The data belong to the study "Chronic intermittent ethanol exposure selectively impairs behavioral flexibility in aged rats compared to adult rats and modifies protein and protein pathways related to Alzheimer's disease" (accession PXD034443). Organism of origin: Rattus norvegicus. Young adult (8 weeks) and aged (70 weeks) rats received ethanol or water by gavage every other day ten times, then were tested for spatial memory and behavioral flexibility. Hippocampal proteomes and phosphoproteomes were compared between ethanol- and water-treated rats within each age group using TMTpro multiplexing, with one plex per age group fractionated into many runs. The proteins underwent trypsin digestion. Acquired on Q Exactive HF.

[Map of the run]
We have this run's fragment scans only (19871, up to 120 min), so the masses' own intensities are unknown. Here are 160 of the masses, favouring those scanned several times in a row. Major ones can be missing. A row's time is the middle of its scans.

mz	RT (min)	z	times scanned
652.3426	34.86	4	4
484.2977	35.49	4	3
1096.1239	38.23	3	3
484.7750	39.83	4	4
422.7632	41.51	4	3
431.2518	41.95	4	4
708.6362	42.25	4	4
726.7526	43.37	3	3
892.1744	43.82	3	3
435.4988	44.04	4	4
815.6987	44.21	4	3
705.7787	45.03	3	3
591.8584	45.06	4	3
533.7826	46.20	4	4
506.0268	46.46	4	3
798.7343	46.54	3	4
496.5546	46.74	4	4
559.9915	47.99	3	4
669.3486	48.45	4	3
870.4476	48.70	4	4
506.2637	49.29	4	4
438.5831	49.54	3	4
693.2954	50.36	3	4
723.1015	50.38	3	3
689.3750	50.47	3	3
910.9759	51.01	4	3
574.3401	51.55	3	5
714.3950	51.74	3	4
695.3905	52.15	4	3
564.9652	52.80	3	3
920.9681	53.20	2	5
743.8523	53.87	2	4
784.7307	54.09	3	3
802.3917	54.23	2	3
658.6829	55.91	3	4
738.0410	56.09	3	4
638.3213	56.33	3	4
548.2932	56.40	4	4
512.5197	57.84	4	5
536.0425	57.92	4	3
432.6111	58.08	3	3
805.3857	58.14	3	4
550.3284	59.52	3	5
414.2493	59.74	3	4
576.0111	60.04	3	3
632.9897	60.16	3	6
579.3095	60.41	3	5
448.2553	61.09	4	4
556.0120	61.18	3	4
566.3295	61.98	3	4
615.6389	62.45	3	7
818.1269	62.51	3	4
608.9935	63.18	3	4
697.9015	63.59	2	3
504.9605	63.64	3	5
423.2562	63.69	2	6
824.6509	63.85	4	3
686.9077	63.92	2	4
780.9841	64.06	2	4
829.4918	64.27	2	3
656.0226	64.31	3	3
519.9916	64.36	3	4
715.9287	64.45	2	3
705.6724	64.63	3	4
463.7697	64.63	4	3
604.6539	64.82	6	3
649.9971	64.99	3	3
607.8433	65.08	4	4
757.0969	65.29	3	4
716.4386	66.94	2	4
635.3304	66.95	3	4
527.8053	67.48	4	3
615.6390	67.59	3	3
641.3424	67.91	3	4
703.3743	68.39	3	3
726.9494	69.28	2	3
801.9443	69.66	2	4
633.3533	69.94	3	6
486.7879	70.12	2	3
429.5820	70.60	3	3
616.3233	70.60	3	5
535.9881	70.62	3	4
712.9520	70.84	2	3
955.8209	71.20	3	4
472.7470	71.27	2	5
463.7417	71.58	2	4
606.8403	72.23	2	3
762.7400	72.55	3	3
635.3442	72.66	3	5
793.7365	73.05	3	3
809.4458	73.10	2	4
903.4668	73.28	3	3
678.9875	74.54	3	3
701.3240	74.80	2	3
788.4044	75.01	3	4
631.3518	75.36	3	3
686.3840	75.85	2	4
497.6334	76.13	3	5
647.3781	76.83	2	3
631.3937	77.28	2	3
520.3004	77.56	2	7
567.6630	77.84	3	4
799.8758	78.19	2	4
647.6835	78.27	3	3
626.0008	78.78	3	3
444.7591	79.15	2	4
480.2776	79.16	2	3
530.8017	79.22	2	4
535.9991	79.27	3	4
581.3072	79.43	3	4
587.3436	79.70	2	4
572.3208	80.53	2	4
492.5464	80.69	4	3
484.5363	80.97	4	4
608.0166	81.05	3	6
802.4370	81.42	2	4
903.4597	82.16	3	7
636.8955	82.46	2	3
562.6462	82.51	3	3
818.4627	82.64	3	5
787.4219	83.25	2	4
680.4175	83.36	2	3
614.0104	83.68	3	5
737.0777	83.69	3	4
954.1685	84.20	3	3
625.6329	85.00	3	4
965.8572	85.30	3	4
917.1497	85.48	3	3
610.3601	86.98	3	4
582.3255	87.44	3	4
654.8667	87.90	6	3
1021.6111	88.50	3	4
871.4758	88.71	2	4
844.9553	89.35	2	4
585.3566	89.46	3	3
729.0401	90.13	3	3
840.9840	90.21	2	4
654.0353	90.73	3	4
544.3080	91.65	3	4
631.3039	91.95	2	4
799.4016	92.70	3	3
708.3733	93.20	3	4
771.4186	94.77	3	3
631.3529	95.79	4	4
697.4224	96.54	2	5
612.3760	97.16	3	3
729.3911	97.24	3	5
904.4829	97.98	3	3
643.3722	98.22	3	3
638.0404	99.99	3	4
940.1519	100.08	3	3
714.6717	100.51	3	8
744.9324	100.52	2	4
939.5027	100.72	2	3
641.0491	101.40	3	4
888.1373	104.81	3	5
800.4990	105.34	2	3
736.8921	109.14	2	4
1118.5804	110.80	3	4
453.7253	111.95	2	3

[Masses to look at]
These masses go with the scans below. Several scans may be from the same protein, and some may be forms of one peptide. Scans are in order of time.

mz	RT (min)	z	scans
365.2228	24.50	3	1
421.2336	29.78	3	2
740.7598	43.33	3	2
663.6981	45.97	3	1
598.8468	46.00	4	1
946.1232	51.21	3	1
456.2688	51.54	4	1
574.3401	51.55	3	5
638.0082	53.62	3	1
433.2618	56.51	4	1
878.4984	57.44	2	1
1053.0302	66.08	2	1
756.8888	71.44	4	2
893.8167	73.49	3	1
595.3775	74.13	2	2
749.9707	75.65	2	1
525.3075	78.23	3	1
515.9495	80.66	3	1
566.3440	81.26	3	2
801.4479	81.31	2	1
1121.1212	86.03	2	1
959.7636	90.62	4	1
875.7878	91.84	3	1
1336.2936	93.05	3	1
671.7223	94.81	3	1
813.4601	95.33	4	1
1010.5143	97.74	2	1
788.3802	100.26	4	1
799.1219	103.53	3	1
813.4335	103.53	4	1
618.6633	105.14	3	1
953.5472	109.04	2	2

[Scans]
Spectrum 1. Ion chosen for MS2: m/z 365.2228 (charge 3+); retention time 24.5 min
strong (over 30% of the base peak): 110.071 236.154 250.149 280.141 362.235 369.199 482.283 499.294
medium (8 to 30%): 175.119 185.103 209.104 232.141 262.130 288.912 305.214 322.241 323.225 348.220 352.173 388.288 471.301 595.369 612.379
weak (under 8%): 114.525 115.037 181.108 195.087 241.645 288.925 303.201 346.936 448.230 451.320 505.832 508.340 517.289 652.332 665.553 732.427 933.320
First choice: [TMTpro]-GHLLHGR [99%]
From: Acid ceramidase (Asah1, Q6P7S1)
Marked peaks:
110.071 → imm(H)
175.119 → y1
185.103 → y3 2+
195.087 → internal HG
232.141 → y2
241.645 → y4 2+
250.149 → b2 2+
305.214 → tag ion
352.173 → y3-NH3
362.235 → b1
369.199 → y3
471.301 → a2
482.283 → y4
499.294 → b2
595.369 → y5
612.379 → b3
732.427 → y6

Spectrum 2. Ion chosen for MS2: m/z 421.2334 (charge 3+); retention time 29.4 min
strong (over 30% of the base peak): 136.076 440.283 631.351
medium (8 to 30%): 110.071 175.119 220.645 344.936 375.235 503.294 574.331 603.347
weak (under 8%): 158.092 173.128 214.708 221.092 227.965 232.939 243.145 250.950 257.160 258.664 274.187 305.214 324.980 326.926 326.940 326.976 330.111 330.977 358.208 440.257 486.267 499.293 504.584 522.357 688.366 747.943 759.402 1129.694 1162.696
First choice: [TMTpro]-YYGAQTVR [99%]
From: Fumarate hydratase, mitochondrial (Fh, P14408)
Marked peaks:
136.076 → imm(Y)
158.092 → y1-NH3
175.119 → y1
221.092 → internal YG
243.145 → y4-H2O 2+
257.160 → y2-NH3
274.187 → y2
305.214 → tag ion
358.208 → y3-NH3
375.235 → y3
440.283 → a1
486.267 → y4-NH3
503.294 → y4
574.331 → y5
603.347 → a2
631.351 → parent 2+
688.366 → b3
759.402 → b4

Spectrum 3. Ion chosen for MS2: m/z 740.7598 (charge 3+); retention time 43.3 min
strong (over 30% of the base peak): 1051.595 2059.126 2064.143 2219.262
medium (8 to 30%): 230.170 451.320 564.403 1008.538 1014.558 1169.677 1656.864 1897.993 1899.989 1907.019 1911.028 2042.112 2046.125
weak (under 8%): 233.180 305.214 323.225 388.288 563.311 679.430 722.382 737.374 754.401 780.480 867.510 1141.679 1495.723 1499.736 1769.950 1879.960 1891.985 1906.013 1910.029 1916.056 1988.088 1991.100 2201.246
First choice: [TMTpro]-SGNSSK[TMTpro]PSSTDLK[TMTpro] [99%]
From: Ras-related protein Rab-13 (Rab13, P35286)
Marked peaks:
305.214 → tag ion
451.320 → y1
563.311 → b3
564.403 → y2
679.430 → y3
737.374 → b5
780.480 → y4
867.510 → y5
1051.595 → y7
1141.679 → a6
1169.677 → b6
1656.864 → b11
1769.950 → b12

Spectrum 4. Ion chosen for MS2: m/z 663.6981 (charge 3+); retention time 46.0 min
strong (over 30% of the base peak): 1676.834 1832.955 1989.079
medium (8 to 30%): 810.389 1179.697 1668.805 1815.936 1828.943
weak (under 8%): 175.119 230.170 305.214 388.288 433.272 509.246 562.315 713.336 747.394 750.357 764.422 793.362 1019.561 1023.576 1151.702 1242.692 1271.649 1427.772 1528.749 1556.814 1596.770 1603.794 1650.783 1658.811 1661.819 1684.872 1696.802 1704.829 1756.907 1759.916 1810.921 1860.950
First choice: [TMTpro]-GAEGQK[TMTpro]PGFGYGGR [99%]
From: Myelin basic protein (Mbp, P02688)
Marked peaks:
175.119 → y1
305.214 → tag ion
433.272 → b2
509.246 → y5
562.315 → b3
713.336 → y7
747.394 → b5
793.362 → y8-NH3
810.389 → y8
1151.702 → a6
1179.697 → b6
1242.692 → y9
1427.772 → y11
1556.814 → y12
1989.079 → parent

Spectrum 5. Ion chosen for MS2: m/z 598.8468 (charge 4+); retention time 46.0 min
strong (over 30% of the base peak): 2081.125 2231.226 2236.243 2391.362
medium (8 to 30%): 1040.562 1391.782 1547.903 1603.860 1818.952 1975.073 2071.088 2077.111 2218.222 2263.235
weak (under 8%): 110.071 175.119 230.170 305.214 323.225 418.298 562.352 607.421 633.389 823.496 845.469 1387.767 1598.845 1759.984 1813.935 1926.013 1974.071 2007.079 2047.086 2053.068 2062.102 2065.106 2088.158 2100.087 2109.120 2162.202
First choice: [TMTpro]-ISGAPDK[TMTpro]YESEK[TMTpro]R [90%]
From: Myelin-associated glycoprotein (Mag, P07722)
Marked peaks:
175.119 → y1
305.214 → tag ion
418.298 → b1
562.352 → b3
607.421 → y2
633.389 → b4
823.496 → y4
845.469 → b6
1547.903 → y7
1759.984 → y9
1975.073 → y12

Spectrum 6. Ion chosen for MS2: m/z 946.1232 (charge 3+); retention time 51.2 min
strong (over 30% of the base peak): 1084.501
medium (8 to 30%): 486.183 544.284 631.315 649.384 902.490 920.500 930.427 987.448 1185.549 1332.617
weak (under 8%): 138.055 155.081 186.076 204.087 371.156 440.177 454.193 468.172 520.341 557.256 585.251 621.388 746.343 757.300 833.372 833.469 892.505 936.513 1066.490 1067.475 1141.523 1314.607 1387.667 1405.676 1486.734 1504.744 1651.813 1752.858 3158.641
First choice: SK[TMTpro]EPSSPGTDDVFTPGPSDSPGSQR [99%]
From: Sodium/hydrogen exchanger 1 (Slc9a1, P26431)
Marked peaks:
155.081 → internal PG
371.156 → internal PGTD
454.193 → internal PGPSD
486.183 → internal PGTDD
520.341 → b2
544.284 → y5
585.251 → internal PGTDDV
621.388 → a3
631.315 → y6
649.384 → b3
746.343 → y7
833.372 → y8
833.469 → b5
892.505 → a6
902.490 → b6-H2O
920.500 → b6
930.427 → y9
987.448 → y10
1066.490 → y11-H2O
1067.475 → y11-NH3
1084.501 → y11
1185.549 → y12
1314.607 → y13-H2O
1332.617 → y13
1387.667 → b11-H2O
1405.676 → b11
1486.734 → b12-H2O
1504.744 → b12
1651.813 → b13
1752.858 → b14

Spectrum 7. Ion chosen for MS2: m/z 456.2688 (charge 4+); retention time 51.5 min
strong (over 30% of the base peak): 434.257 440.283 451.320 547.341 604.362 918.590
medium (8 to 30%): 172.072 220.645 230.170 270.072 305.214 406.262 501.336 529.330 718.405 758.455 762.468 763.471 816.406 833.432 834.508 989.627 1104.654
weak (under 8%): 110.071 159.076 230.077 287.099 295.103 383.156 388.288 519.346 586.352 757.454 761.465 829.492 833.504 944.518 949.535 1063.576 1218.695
First choice: unassigned

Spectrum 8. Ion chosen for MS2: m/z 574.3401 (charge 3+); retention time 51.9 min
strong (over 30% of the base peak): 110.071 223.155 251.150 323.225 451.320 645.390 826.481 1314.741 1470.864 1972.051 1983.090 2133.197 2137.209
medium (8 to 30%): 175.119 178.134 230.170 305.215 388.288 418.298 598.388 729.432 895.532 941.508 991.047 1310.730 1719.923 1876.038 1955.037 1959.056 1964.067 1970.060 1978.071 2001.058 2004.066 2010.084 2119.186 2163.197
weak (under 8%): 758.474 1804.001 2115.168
First choice: HLPK[TMTpro]DPMFK[TMTpro] [99%]
From: Citrate synthase, mitochondrial (Cs, Q8VHF5)
Marked peaks:
110.071 → imm(H)
223.155 → a2
251.150 → b2
305.215 → tag ion
451.320 → y1
598.388 → y2
645.390 → internal PK[TMTpro]D
729.432 → y3
758.474 → internal LPK[TMTpro]D
826.481 → y4
895.532 → b5
941.508 → y5
1470.864 → y7

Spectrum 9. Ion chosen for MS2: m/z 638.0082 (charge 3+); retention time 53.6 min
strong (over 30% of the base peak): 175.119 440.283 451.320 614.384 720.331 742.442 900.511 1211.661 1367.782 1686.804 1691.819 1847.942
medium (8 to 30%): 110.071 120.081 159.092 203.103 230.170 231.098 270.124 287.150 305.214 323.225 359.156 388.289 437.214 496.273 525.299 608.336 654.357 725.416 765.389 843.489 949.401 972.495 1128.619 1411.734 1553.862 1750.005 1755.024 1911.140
First choice: [TMTpro]-TEQWYGTQYK[TMTpro] [95%]
From: Insulin-degrading enzyme (Ide, P35559)
Marked peaks:
159.092 → imm(W)
305.214 → tag ion
451.320 → y1
614.384 → y2
725.416 → y3-NH3
742.442 → y3
843.489 → y4
900.511 → y5

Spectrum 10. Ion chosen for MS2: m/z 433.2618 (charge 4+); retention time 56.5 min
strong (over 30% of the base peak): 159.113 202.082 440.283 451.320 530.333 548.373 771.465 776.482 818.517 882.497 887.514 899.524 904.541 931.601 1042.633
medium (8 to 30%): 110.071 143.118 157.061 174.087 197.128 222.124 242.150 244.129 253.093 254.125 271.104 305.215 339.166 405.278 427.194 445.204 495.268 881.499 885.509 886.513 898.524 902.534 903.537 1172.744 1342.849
First choice: NSSVGLIQLNRPK[TMTpro] [99%]
From: Enoyl-CoA hydratase, mitochondrial (Echs1, P14604)
Marked peaks:
174.087 → a2
202.082 → b2
242.150 → internal IQ
244.129 → internal SVG
271.104 → b3-H2O
305.215 → tag ion
427.194 → b5-H2O
445.204 → b5
451.320 → y1
530.333 → y6 2+
548.373 → y2
818.517 → y4
931.601 → y5
1042.633 → y6-NH3
1172.744 → y7
1342.849 → y9

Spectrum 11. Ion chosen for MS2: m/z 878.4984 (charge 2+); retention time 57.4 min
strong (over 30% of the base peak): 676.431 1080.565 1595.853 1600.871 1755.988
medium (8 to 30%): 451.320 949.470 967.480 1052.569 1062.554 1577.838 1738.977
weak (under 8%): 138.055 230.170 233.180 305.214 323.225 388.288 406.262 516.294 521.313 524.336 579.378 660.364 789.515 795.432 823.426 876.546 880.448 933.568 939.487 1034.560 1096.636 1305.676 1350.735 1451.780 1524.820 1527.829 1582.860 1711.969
First choice: [TMTpro]-TTH[Oxidation]YGSLPQK[TMTpro] [75%]
From: Myelin basic protein (Mbp, P02688), if the peptide is right
Marked peaks:
305.214 → tag ion
406.262 → b1
451.320 → y1
579.378 → y2
660.364 → b3
676.431 → y3
789.515 → y4
795.432 → a4
823.426 → b4
876.546 → y5
880.448 → b5
933.568 → y6
939.487 → a6
949.470 → b6-H2O
967.480 → b6
1052.569 → a7
1062.554 → b7-H2O
1080.565 → b7
1096.636 → y7
1305.676 → b9
1350.735 → y9
1755.988 → parent

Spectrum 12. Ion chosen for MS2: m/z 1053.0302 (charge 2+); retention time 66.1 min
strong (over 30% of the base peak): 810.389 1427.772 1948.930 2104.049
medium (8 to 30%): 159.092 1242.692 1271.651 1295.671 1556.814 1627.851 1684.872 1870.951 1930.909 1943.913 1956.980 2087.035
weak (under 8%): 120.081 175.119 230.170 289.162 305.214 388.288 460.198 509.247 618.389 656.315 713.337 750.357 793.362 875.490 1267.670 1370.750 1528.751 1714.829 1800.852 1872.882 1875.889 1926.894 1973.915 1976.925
Against scan 4, the neutral mass is about 115.97 Da heavier. The peaks in common include that scan's y1, y5, y7, y8, y9, y11 and y12. Moved by the same mass: that scan's b6 to 1295.671 (b9 here).
First choice: FSWGAEGQK[TMTpro]PGFGYGGR [99%]
From: Myelin basic protein (Mbp, P02688)
Marked peaks:
120.081 → imm(F)
159.092 → imm(W)
175.119 → y1
289.162 → y3
305.214 → tag ion
460.198 → b4-H2O
509.247 → y5
618.389 → internal GQK[TMTpro]
656.315 → y6
713.337 → y7
793.362 → y8-NH3
810.389 → y8
1242.692 → y9
1267.670 → a9
1295.671 → b9
1370.750 → y10
1427.772 → y11
1556.814 → y12
1627.851 → y13
1684.872 → y14
1870.951 → y15

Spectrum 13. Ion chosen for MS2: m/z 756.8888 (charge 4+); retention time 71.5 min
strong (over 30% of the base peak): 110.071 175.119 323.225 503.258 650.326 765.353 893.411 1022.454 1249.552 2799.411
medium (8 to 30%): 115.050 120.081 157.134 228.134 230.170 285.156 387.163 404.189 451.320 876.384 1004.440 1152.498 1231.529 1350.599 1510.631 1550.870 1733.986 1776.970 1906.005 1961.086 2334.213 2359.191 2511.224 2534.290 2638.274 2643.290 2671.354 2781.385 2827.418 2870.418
First choice: not identified

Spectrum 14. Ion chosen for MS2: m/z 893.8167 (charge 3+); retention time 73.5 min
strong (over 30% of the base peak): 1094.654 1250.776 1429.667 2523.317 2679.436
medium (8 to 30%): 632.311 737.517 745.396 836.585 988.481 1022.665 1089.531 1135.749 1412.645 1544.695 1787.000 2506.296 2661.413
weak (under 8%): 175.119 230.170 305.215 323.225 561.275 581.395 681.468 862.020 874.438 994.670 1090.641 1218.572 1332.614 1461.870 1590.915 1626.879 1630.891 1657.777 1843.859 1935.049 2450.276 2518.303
First choice: [TMTpro]-K[TMTpro]VWLDPNETNEIANANSR [99%]
From: Large ribosomal subunit protein eL19 (Rpl19, P84100)
Marked peaks:
175.119 → y1
305.215 → tag ion
561.275 → y5
632.311 → y6
737.517 → b1
745.396 → y7
836.585 → b2
874.438 → y8
988.481 → y9
994.670 → a3
1022.665 → b3
1089.531 → y10
1135.749 → b4
1218.572 → y11
1250.776 → b5
1332.614 → y12
1412.645 → y13-NH3
1429.667 → y13
1461.870 → b7
1544.695 → y14
1590.915 → b8
1657.777 → y15
1843.859 → y16
1935.049 → b11
2679.436 → parent

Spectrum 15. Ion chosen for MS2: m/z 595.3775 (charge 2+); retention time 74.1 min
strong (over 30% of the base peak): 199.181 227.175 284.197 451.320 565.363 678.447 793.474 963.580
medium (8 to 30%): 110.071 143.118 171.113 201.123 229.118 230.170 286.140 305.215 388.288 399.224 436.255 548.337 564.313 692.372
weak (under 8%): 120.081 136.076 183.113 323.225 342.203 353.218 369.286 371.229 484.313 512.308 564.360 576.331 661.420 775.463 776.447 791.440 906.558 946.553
First choice: IIGIDINK[TMTpro] [99%]
From: Alcohol dehydrogenase class-3 (Adh5, P12711) (or a close relative)
Marked peaks:
143.118 → internal IG-CO
171.113 → internal IG
199.181 → a2
201.123 → internal ID-CO
227.175 → b2
229.118 → internal ID
284.197 → b3
286.140 → internal GID
305.215 → tag ion
342.203 → internal IDI
399.224 → internal IGID
451.320 → y1
484.313 → a5
512.308 → b5
548.337 → y2-NH3
565.363 → y2
661.420 → y3-NH3
678.447 → y3
775.463 → y4-H2O
776.447 → y4-NH3
793.474 → y4
906.558 → y5
946.553 → y6-NH3
963.580 → y6

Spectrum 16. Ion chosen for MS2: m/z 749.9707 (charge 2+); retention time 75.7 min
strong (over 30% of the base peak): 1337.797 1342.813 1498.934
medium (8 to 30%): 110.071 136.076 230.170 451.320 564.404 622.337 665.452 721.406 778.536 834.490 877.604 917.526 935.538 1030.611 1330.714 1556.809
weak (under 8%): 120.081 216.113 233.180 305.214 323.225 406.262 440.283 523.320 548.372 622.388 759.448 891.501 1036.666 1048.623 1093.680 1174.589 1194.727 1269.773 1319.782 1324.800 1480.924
First choice: [TMTpro]-TTDVLTIK[TMTpro] [99%]
From: Mitochondrial ribosomal protein S35 (Mrps35, A0ABK0LF84)
Marked peaks:
305.214 → tag ion
406.262 → b1
451.320 → y1
564.404 → y2
622.337 → b3
665.452 → y3
721.406 → b4
778.536 → y4
834.490 → b5
877.604 → y5
917.526 → b6-H2O
935.538 → b6
1030.611 → b7-H2O
1048.623 → b7
1093.680 → y7
1498.934 → parent

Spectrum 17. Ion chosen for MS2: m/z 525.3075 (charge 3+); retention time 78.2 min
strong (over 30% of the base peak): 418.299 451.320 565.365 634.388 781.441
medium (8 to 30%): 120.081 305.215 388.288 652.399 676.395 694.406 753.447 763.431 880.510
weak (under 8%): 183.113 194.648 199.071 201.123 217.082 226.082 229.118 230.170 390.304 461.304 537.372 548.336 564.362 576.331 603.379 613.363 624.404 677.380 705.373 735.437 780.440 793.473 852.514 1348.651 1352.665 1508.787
First choice: [TMTpro]-LFSEVENK[TMTpro] [99%]
From: Insulin-degrading enzyme (Ide, P35559)
Marked peaks:
120.081 → imm(F)
199.071 → internal SE-H2O
201.123 → internal EV-CO
217.082 → internal SE
229.118 → internal EV
305.215 → tag ion
390.304 → a1
418.299 → b1
451.320 → y1
537.372 → a2
548.336 → y2-NH3
565.365 → b2
624.404 → a3
634.388 → b3-H2O
652.399 → b3
676.395 → y3-H2O
677.380 → y3-NH3
694.406 → y3
753.447 → a4
763.431 → b4-H2O
781.441 → b4
793.473 → y4
852.514 → a5
880.510 → b5

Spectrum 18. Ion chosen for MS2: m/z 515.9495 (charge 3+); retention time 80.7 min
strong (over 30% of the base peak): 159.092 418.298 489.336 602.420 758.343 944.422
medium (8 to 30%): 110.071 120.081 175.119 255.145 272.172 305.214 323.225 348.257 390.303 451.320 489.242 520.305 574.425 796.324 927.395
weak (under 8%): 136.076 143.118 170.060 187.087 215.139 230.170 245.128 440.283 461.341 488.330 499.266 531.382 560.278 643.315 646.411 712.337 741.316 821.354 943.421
First choice: [TMTpro]-LAIWDT[Dehydrated]AGQER [65%] / [TMTpro]-LAIWD[Dehydrated]TAGQER [25%]
From: Ras-related protein Rab-18 (Rab18, Q5EB77) (or a close relative)
Marked peaks under the best match:
159.092 → imm(W)
175.119 → y1
305.214 → tag ion
390.303 → a1
418.298 → b1
461.341 → a2
489.242 → y4
489.336 → b2
560.278 → y5
574.425 → a3
602.420 → b3
643.315 → y6
741.316 → y7-NH3
758.343 → y7
927.395 → y8-NH3
944.422 → y8

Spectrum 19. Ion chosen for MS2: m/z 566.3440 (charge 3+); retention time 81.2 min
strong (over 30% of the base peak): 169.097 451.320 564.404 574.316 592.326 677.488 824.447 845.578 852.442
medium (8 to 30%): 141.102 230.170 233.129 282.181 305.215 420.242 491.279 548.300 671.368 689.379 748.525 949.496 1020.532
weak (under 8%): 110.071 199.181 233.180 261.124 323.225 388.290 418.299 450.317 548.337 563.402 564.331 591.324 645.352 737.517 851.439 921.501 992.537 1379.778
First choice: [TMTpro]-DATPYPALIK[TMTpro] [99%]
From: Insulin-degrading enzyme (Ide, P35559)
Marked peaks:
141.102 → internal PA-CO
169.097 → internal PA
233.129 → internal PY-CO
261.124 → internal PY
282.181 → internal PAL
305.215 → tag ion
420.242 → b1
451.320 → y1
491.279 → b2
564.331 → a3
564.404 → y2
574.316 → b3-H2O
592.326 → b3
671.368 → b4-H2O
677.488 → y3
689.379 → b4
748.525 → y4
824.447 → a5
845.578 → y5
852.442 → b5
921.501 → a6
949.496 → b6
992.537 → a7
1020.532 → b7

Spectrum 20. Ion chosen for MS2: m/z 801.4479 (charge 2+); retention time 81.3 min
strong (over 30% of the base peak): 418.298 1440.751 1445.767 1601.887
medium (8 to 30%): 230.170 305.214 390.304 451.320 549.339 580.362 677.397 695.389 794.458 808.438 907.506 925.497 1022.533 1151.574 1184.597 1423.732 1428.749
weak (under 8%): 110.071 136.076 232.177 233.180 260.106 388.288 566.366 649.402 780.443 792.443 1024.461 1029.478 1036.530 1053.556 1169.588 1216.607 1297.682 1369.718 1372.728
First choice: [TMTpro]-IMQMVDEK[TMTpro] [99%]
From: Acid ceramidase (Asah1, Q6P7S1)
Marked peaks:
260.106 → internal MQ
305.214 → tag ion
390.304 → a1
418.298 → b1
451.320 → y1
549.339 → b2
580.362 → y2
649.402 → a3
677.397 → b3
695.389 → y3
780.443 → a4
792.443 → parent-H2O 2+
794.458 → y4
808.438 → b4
907.506 → b5
925.497 → y5
1022.533 → b6
1036.530 → y6-NH3
1053.556 → y6
1151.574 → b7
1184.597 → y7
1601.887 → parent

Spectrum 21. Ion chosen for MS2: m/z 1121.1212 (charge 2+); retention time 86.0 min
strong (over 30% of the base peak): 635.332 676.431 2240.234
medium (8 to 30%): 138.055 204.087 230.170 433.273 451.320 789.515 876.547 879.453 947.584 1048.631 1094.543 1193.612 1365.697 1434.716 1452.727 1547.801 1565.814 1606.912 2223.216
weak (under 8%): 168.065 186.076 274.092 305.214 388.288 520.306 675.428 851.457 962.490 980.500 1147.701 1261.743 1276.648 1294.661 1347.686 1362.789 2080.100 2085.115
First choice: [TMTpro]-QSDPFTNVTASLPQK[TMTpro] [99%]
From: Rab11 family-interacting protein 2 (Rab11fip2, A0A8I6A8W0)
Marked peaks:
305.214 → tag ion
433.273 → b1
451.320 → y1
520.306 → b2
635.332 → b3
676.431 → y3
789.515 → y4
851.457 → a5
876.547 → y5
879.453 → b5
947.584 → y6
962.490 → b6-H2O
980.500 → b6
1048.631 → y7
1094.543 → b7
1147.701 → y8
1193.612 → b8
1261.743 → y9
1276.648 → b9-H2O
1294.661 → b9
1347.686 → b10-H2O
1362.789 → y10
1365.697 → b10
1434.716 → b11-H2O
1452.727 → b11
1547.801 → b12-H2O
1565.814 → b12
1606.912 → y12

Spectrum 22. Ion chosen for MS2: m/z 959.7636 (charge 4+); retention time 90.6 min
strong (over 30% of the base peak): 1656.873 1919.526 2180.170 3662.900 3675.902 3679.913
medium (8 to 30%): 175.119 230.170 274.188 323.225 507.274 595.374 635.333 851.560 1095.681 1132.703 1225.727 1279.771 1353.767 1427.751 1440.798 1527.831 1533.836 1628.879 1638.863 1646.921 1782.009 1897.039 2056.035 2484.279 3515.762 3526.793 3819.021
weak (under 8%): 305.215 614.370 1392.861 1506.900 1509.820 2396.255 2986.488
First choice: [TMTpro]-K[TMTpro]NPFEESSEPWDSSTNLFSK[TMTpro]PIEVR [99%]
From: Rab11 family-interacting protein 2 (Rab11fip2, A0A8I6A8W0)
Marked peaks:
175.119 → y1
274.188 → y2
305.215 → tag ion
851.560 → b2
1095.681 → b4
1132.703 → y7
1279.771 → y8
1353.767 → b6
1392.861 → y9
1440.798 → b7
1506.900 → y10
1509.820 → b8-H2O
1527.831 → b8
1628.879 → a9
1638.863 → b9-H2O
1656.873 → b9
1782.009 → y13
1897.039 → y14
2180.170 → y16
2396.255 → y18

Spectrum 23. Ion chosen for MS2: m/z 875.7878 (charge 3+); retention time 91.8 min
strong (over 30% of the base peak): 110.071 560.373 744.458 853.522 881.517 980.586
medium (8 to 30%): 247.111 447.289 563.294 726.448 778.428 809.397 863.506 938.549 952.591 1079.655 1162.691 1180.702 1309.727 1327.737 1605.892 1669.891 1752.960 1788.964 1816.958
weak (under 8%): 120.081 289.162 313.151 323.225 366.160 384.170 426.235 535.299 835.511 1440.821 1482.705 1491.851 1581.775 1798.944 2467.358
First choice: [TMTpro]-AALPSHVVTM[Oxidation]LDNFPTNLHPM [99%]
From: Citrate synthase, mitochondrial (Cs, Q8VHF5)
Marked peaks:
110.071 → imm(H)
120.081 → imm(F)
247.111 → y2
313.151 → internal PTN
366.160 → y3-H2O
384.170 → y3
426.235 → internal PTNL
447.289 → b2
560.373 → b3
563.294 → internal PTNLH
726.448 → b5-H2O
744.458 → b5
778.428 → b12 2+
809.397 → y7
853.522 → a6
863.506 → b6-H2O
881.517 → b6
952.591 → a7
980.586 → b7
1079.655 → b8
1162.691 → b9-H2O
1180.702 → b9
1309.727 → b10-H2O
1327.737 → b10
1440.821 → b11
1482.705 → y13-CH4SO
1491.851 → b12-CH4SO
1581.775 → y14-CH4SO
1605.892 → b13-CH4SO
1669.891 → b13
1752.960 → b14-CH4SO
1788.964 → a14
1798.944 → b14-H2O
1816.958 → b14

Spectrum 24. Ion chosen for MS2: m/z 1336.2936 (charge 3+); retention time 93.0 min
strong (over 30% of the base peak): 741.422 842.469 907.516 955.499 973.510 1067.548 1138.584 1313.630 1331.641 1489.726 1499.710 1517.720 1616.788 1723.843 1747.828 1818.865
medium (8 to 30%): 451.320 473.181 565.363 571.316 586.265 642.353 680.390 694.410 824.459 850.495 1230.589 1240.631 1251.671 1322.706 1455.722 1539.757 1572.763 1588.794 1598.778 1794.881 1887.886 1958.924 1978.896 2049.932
First choice: [TMTpro]-EHAVTMPC[Carbamidomethyl]TWVMAC[Carbamidomethyl]AYAPSGC[Carbamidomethyl]AIAC[Carbamidomethyl]GGLDNK[TMTpro] [99%]
From: Guanine nucleotide-binding protein subunit beta-5 (Gnb5, P62882)
Marked peaks:
451.320 → y1
473.181 → internal PSGC[Carbamidomethyl]A
565.363 → y2
571.316 → b2
586.265 → internal PSGC[Carbamidomethyl]AI
642.353 → b3
680.390 → y3
741.422 → b4
824.459 → b5-H2O
842.469 → b5
850.495 → y5
907.516 → y6
955.499 → b6-H2O
973.510 → b6
1067.548 → y7
1138.584 → y8
1230.589 → b8
1251.671 → y9
1313.630 → b9-H2O
1322.706 → y10
1331.641 → b9
1489.726 → a10
1499.710 → b10-H2O
1517.720 → b10
1539.757 → y12
1588.794 → a11
1598.778 → b11-H2O
1616.788 → b11
1723.843 → y14
1747.828 → b12
1794.881 → y15
1818.865 → b13
1978.896 → b14
2049.932 → b15

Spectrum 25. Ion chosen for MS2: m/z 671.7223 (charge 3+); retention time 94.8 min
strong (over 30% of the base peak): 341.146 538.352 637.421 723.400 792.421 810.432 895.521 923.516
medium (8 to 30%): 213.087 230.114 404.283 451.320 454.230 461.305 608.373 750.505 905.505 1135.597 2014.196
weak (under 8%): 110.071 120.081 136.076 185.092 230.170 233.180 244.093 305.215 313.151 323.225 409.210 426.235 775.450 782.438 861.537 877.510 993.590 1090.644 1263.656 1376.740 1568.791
First choice: [TMTpro]-VGFDSLPDQLVSK[TMTpro] [99%]
From: Septin-8 (Septin8, B0BNF1)
Marked peaks:
120.081 → imm(F)
185.092 → internal PD-CO
213.087 → internal PD
244.093 → internal DQ
305.215 → tag ion
341.146 → internal PDQ
404.283 → b1
451.320 → y1
454.230 → internal LPDQ
461.305 → b2
538.352 → y2
608.373 → b3
637.421 → y3
723.400 → b4
750.505 → y4
782.438 → a5
792.421 → b5-H2O
810.432 → b5
861.537 → y5-NH3
895.521 → a6
905.505 → b6-H2O
923.516 → b6
993.590 → y6
1090.644 → y7
1135.597 → b8
1263.656 → b9
1376.740 → b10

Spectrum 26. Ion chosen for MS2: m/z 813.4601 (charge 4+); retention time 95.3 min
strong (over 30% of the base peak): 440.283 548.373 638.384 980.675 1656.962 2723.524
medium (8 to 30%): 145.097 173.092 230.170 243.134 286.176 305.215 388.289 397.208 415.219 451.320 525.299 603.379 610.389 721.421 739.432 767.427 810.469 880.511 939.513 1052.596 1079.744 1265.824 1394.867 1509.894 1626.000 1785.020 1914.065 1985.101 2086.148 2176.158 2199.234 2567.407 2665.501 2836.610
First choice: [TMTpro]-TAIELGYLTAEQFDEWVK[TMTpro]PK[TMTpro] [99%]
From: Fumarate hydratase, mitochondrial (Fh, P14408)
Marked peaks:
145.097 → internal TA-CO
173.092 → internal TA
243.134 → internal IE
286.176 → internal LTA
305.215 → tag ion
415.219 → internal LTAE
451.320 → y1
548.373 → y2
980.675 → y3
1052.596 → b7
1079.744 → y4
1265.824 → y5
1394.867 → y6
1509.894 → y7
1656.962 → y8
1785.020 → y9
1914.065 → y10
1985.101 → y11
2086.148 → y12
2199.234 → y13

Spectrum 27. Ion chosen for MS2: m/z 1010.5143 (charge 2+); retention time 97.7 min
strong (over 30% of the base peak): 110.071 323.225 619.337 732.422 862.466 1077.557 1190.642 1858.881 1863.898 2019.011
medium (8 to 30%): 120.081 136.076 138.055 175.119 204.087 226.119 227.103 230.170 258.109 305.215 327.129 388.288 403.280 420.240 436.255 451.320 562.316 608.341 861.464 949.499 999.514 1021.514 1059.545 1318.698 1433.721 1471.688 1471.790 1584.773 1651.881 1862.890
First choice: [TMTpro]-MLGYTEPQFTELMR [80%]
From: a variant or close relative of Citrate synthase, mitochondrial (Cs, Q8VHF5), if the peptide is right
Marked peaks:
120.081 → imm(F)
136.076 → imm(Y)
175.119 → y1
305.215 → tag ion
436.255 → b1
999.514 → b6
1021.514 → y8
1471.688 → y12
1584.773 → y13

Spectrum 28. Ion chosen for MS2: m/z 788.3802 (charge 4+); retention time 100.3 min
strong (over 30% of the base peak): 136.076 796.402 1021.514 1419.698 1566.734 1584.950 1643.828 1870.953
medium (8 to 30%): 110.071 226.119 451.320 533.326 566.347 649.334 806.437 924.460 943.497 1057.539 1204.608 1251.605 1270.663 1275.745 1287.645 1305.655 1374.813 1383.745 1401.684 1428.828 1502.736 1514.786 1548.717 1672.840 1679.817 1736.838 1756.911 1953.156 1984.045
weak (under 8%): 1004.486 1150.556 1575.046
First choice: [TMTpro]-LDWSHNFTNM[Oxidation]LGYTEPQFTELMR [99%]
From: a variant or close relative of Citrate synthase, mitochondrial (Cs, Q8VHF5)
Marked peaks:
110.071 → imm(H)
136.076 → imm(Y)
226.119 → internal PQ
533.326 → b2
649.334 → y5
796.402 → y6
806.437 → b4
924.460 → y7
943.497 → b5
1004.486 → y8-NH3
1021.514 → y8
1057.539 → b6
1150.556 → y9
1204.608 → b7
1251.605 → y10
1287.645 → b8-H2O
1305.655 → b8
1401.684 → b9-H2O
1419.698 → b9
1502.736 → b10-CH4SO
1548.717 → b10-H2O
1566.734 → b10
1672.840 → b12-CH4SO
1679.817 → b11
1736.838 → b12

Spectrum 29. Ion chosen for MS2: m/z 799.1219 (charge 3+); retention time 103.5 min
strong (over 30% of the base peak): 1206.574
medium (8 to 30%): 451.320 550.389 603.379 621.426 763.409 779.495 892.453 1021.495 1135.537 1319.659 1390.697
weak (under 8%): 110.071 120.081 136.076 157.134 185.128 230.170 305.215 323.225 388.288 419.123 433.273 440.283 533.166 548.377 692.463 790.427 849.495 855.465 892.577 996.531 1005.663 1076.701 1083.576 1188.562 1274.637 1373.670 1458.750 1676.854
First choice: [TMTpro]-QGIC[Carbamidomethyl]EENAIALLSAAVK[TMTpro] [99%]
From: RCC1 and BTB domain-containing protein 2 (Rcbtb2, Q6P798)
Marked peaks:
157.134 → internal AI-CO
185.128 → internal AI
305.215 → tag ion
419.123 → internal C[Carbamidomethyl]EE
433.273 → b1
451.320 → y1
533.166 → internal C[Carbamidomethyl]EEN
550.389 → y2
603.379 → b3
621.426 → y3
692.463 → y4
763.409 → b4
779.495 → y5
892.453 → b5
892.577 → y6
1005.663 → y7
1021.495 → b6
1076.701 → y8
1135.537 → b7
1188.562 → b8-H2O
1206.574 → b8
1319.659 → b9
1373.670 → b10-NH3
1390.697 → b10

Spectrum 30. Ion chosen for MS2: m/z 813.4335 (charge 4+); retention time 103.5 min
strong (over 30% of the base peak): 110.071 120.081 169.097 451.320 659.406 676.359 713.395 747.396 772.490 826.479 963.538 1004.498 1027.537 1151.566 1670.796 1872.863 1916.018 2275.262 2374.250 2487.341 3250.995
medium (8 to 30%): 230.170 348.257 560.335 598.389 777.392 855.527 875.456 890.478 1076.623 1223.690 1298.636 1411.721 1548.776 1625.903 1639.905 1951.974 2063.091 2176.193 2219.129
First choice: [TMTpro]-GPTVLTESPLPALPASAATFLMDQHEPR [60%]
From: BBSome complex member BBS1 (Bbs1, A6HZ05), if the peptide is right
Marked peaks:
110.071 → imm(H)
120.081 → imm(F)
560.335 → b3
659.406 → b4
772.490 → b5
855.527 → b6-H2O
1670.796 → y15
1951.974 → y18

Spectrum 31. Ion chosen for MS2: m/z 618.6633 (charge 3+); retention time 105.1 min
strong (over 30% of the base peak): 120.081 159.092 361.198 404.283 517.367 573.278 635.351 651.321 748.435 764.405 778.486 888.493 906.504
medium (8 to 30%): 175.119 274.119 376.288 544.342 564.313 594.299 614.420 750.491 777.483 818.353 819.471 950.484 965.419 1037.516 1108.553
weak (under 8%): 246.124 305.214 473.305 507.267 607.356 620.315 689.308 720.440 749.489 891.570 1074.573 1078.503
First choice: [TMTpro]-VLPYIFEDPDWR [99%]
From: HID1 domain containing (Hid1, D4A0C3)
Marked peaks:
120.081 → imm(F)
159.092 → imm(W)
175.119 → y1
305.214 → tag ion
361.198 → y2
376.288 → a1
404.283 → b1
517.367 → b2
573.278 → y4
614.420 → b3
749.489 → a4
777.483 → b4

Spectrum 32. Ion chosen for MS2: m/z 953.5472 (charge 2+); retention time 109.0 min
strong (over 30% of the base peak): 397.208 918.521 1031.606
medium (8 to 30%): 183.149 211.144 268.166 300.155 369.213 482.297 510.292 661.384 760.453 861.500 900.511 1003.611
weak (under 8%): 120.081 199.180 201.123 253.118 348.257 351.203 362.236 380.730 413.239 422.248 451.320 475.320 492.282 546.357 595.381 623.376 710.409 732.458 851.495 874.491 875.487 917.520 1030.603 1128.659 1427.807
First choice: [TMTpro]-GIADVTGIPLGEIISF [99%]
From: Acid ceramidase (Asah1, Q6P7S1)
Marked peaks:
120.081 → imm(F)
183.149 → internal IP-CO
201.123 → internal VT
211.144 → internal IP
253.118 → y2
268.166 → internal GIP
300.155 → internal IAD
362.236 → b1
369.213 → internal TGIP
397.208 → internal PLGE
413.239 → internal LGEI
475.320 → b2
510.292 → internal PLGEI
546.357 → b3
623.376 → internal PLGEII
661.384 → b4
732.458 → a5
760.453 → b5
861.500 → b6
875.487 → y8
900.511 → b7-H2O
918.521 → b7
1003.611 → a8
1031.606 → b8
1128.659 → b9
1427.807 → b12

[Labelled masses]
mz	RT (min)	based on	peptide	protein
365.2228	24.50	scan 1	[TMTpro]-GHLLHGR	Asah1
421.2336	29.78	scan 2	[TMTpro]-YYGAQTVR	Fh
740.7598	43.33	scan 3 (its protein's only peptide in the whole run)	[TMTpro]-SGNSSK[TMTpro]PSSTDLK[TMTpro]	Rab13 (rests on one peptide)
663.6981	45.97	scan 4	[TMTpro]-GAEGQK[TMTpro]PGFGYGGR	Mbp
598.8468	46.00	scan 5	[TMTpro]-ISGAPDK[TMTpro]YESEK[TMTpro]R	Mag
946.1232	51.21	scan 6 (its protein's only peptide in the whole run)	SK[TMTpro]EPSSPGTDDVFTPGPSDSPGSQR	Slc9a1 (rests on one peptide)
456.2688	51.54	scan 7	unlabelled	-
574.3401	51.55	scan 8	HLPK[TMTpro]DPMFK[TMTpro]	Cs
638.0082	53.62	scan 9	[TMTpro]-TEQWYGTQYK[TMTpro]	Ide
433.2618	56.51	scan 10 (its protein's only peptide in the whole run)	NSSVGLIQLNRPK[TMTpro]	Echs1 (rests on one peptide)
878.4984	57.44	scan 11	[TMTpro]-TTH[Oxidation]YGSLPQK[TMTpro] (uncertain)	Mbp, if the peptide is right
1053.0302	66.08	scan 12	FSWGAEGQK[TMTpro]PGFGYGGR	Mbp
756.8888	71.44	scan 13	unlabelled	-
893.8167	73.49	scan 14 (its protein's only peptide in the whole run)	[TMTpro]-K[TMTpro]VWLDPNETNEIANANSR	Rpl19 (rests on one peptide)
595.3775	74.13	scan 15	IIGIDINK[TMTpro]	Adh5 (or a close relative)
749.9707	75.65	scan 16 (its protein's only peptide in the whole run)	[TMTpro]-TTDVLTIK[TMTpro]	Mrps35 (rests on one peptide)
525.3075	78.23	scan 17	[TMTpro]-LFSEVENK[TMTpro]	Ide
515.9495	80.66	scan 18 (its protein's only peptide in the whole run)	[TMTpro]-LAIWDT[Dehydrated]AGQER (site uncertain)	Rab18 (or a close relative) (rests on one peptide)
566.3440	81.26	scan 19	[TMTpro]-DATPYPALIK[TMTpro]	Ide
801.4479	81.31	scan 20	[TMTpro]-IMQMVDEK[TMTpro]	Asah1
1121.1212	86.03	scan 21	[TMTpro]-QSDPFTNVTASLPQK[TMTpro]	Rab11fip2
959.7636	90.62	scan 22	[TMTpro]-K[TMTpro]NPFEESSEPWDSSTNLFSK[TMTpro]PIEVR	Rab11fip2
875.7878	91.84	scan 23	[TMTpro]-AALPSHVVTM[Oxidation]LDNFPTNLHPM	Cs
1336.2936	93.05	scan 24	[TMTpro]-EHAVTMPC[Carbamidomethyl]TWVMAC[Carbamidomethyl]AYAPSGC[Carbamidomethyl]AIAC[Carbamidomethyl]GGLDNK[TMTpro]	Gnb5
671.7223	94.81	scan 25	[TMTpro]-VGFDSLPDQLVSK[TMTpro]	Septin8
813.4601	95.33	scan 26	[TMTpro]-TAIELGYLTAEQFDEWVK[TMTpro]PK[TMTpro]	Fh
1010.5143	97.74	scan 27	[TMTpro]-MLGYTEPQFTELMR (uncertain)	a variant or close relative of Cs, if the peptide is right
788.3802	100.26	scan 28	[TMTpro]-LDWSHNFTNM[Oxidation]LGYTEPQFTELMR	a variant or close relative of Cs
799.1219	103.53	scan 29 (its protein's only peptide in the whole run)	[TMTpro]-QGIC[Carbamidomethyl]EENAIALLSAAVK[TMTpro]	Rcbtb2 (rests on one peptide)
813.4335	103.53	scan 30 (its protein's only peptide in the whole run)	[TMTpro]-GPTVLTESPLPALPASAATFLMDQHEPR (uncertain)	Bbs1, if the peptide is right (rests on one peptide)
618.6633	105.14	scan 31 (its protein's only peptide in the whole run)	[TMTpro]-VLPYIFEDPDWR	Hid1 (rests on one peptide)
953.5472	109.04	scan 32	[TMTpro]-GIADVTGIPLGEIISF	Asah1

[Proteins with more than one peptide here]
- Scans 1, 20 and 32: 3 peptides of Acid ceramidase (Asah1, Q6P7S1). These scans cover residues 92-99, 117-132 and 152-158 of its 394 residues.
- Scans 2 and 26: 2 peptides of Fumarate hydratase, mitochondrial (Fh, P14408). These scans cover residues 64-71 and 482-501 of its 507 residues.
- Scans 4 and 12: 2 peptides of Myelin basic protein (Mbp, P02688). These scans cover residues 138-154 of its 195 residues. Scan 11 may belong here too.
- Scans 8, 23 and 28: 3 peptides of Citrate synthase, mitochondrial (Cs, Q8VHF5) or of its close relatives. Scan 27 may belong here too.
- Scans 9, 17 and 19: 3 peptides of Insulin-degrading enzyme (Ide, P35559). These scans cover residues 274-281, 492-501 and 543-552 of its 1019 residues.
- Scans 21 and 22: 2 peptides of Rab11 family-interacting protein 2 (Rab11fip2, A0A8I6A8W0). These scans cover residues 300-314 and 322-346 of its 557 residues.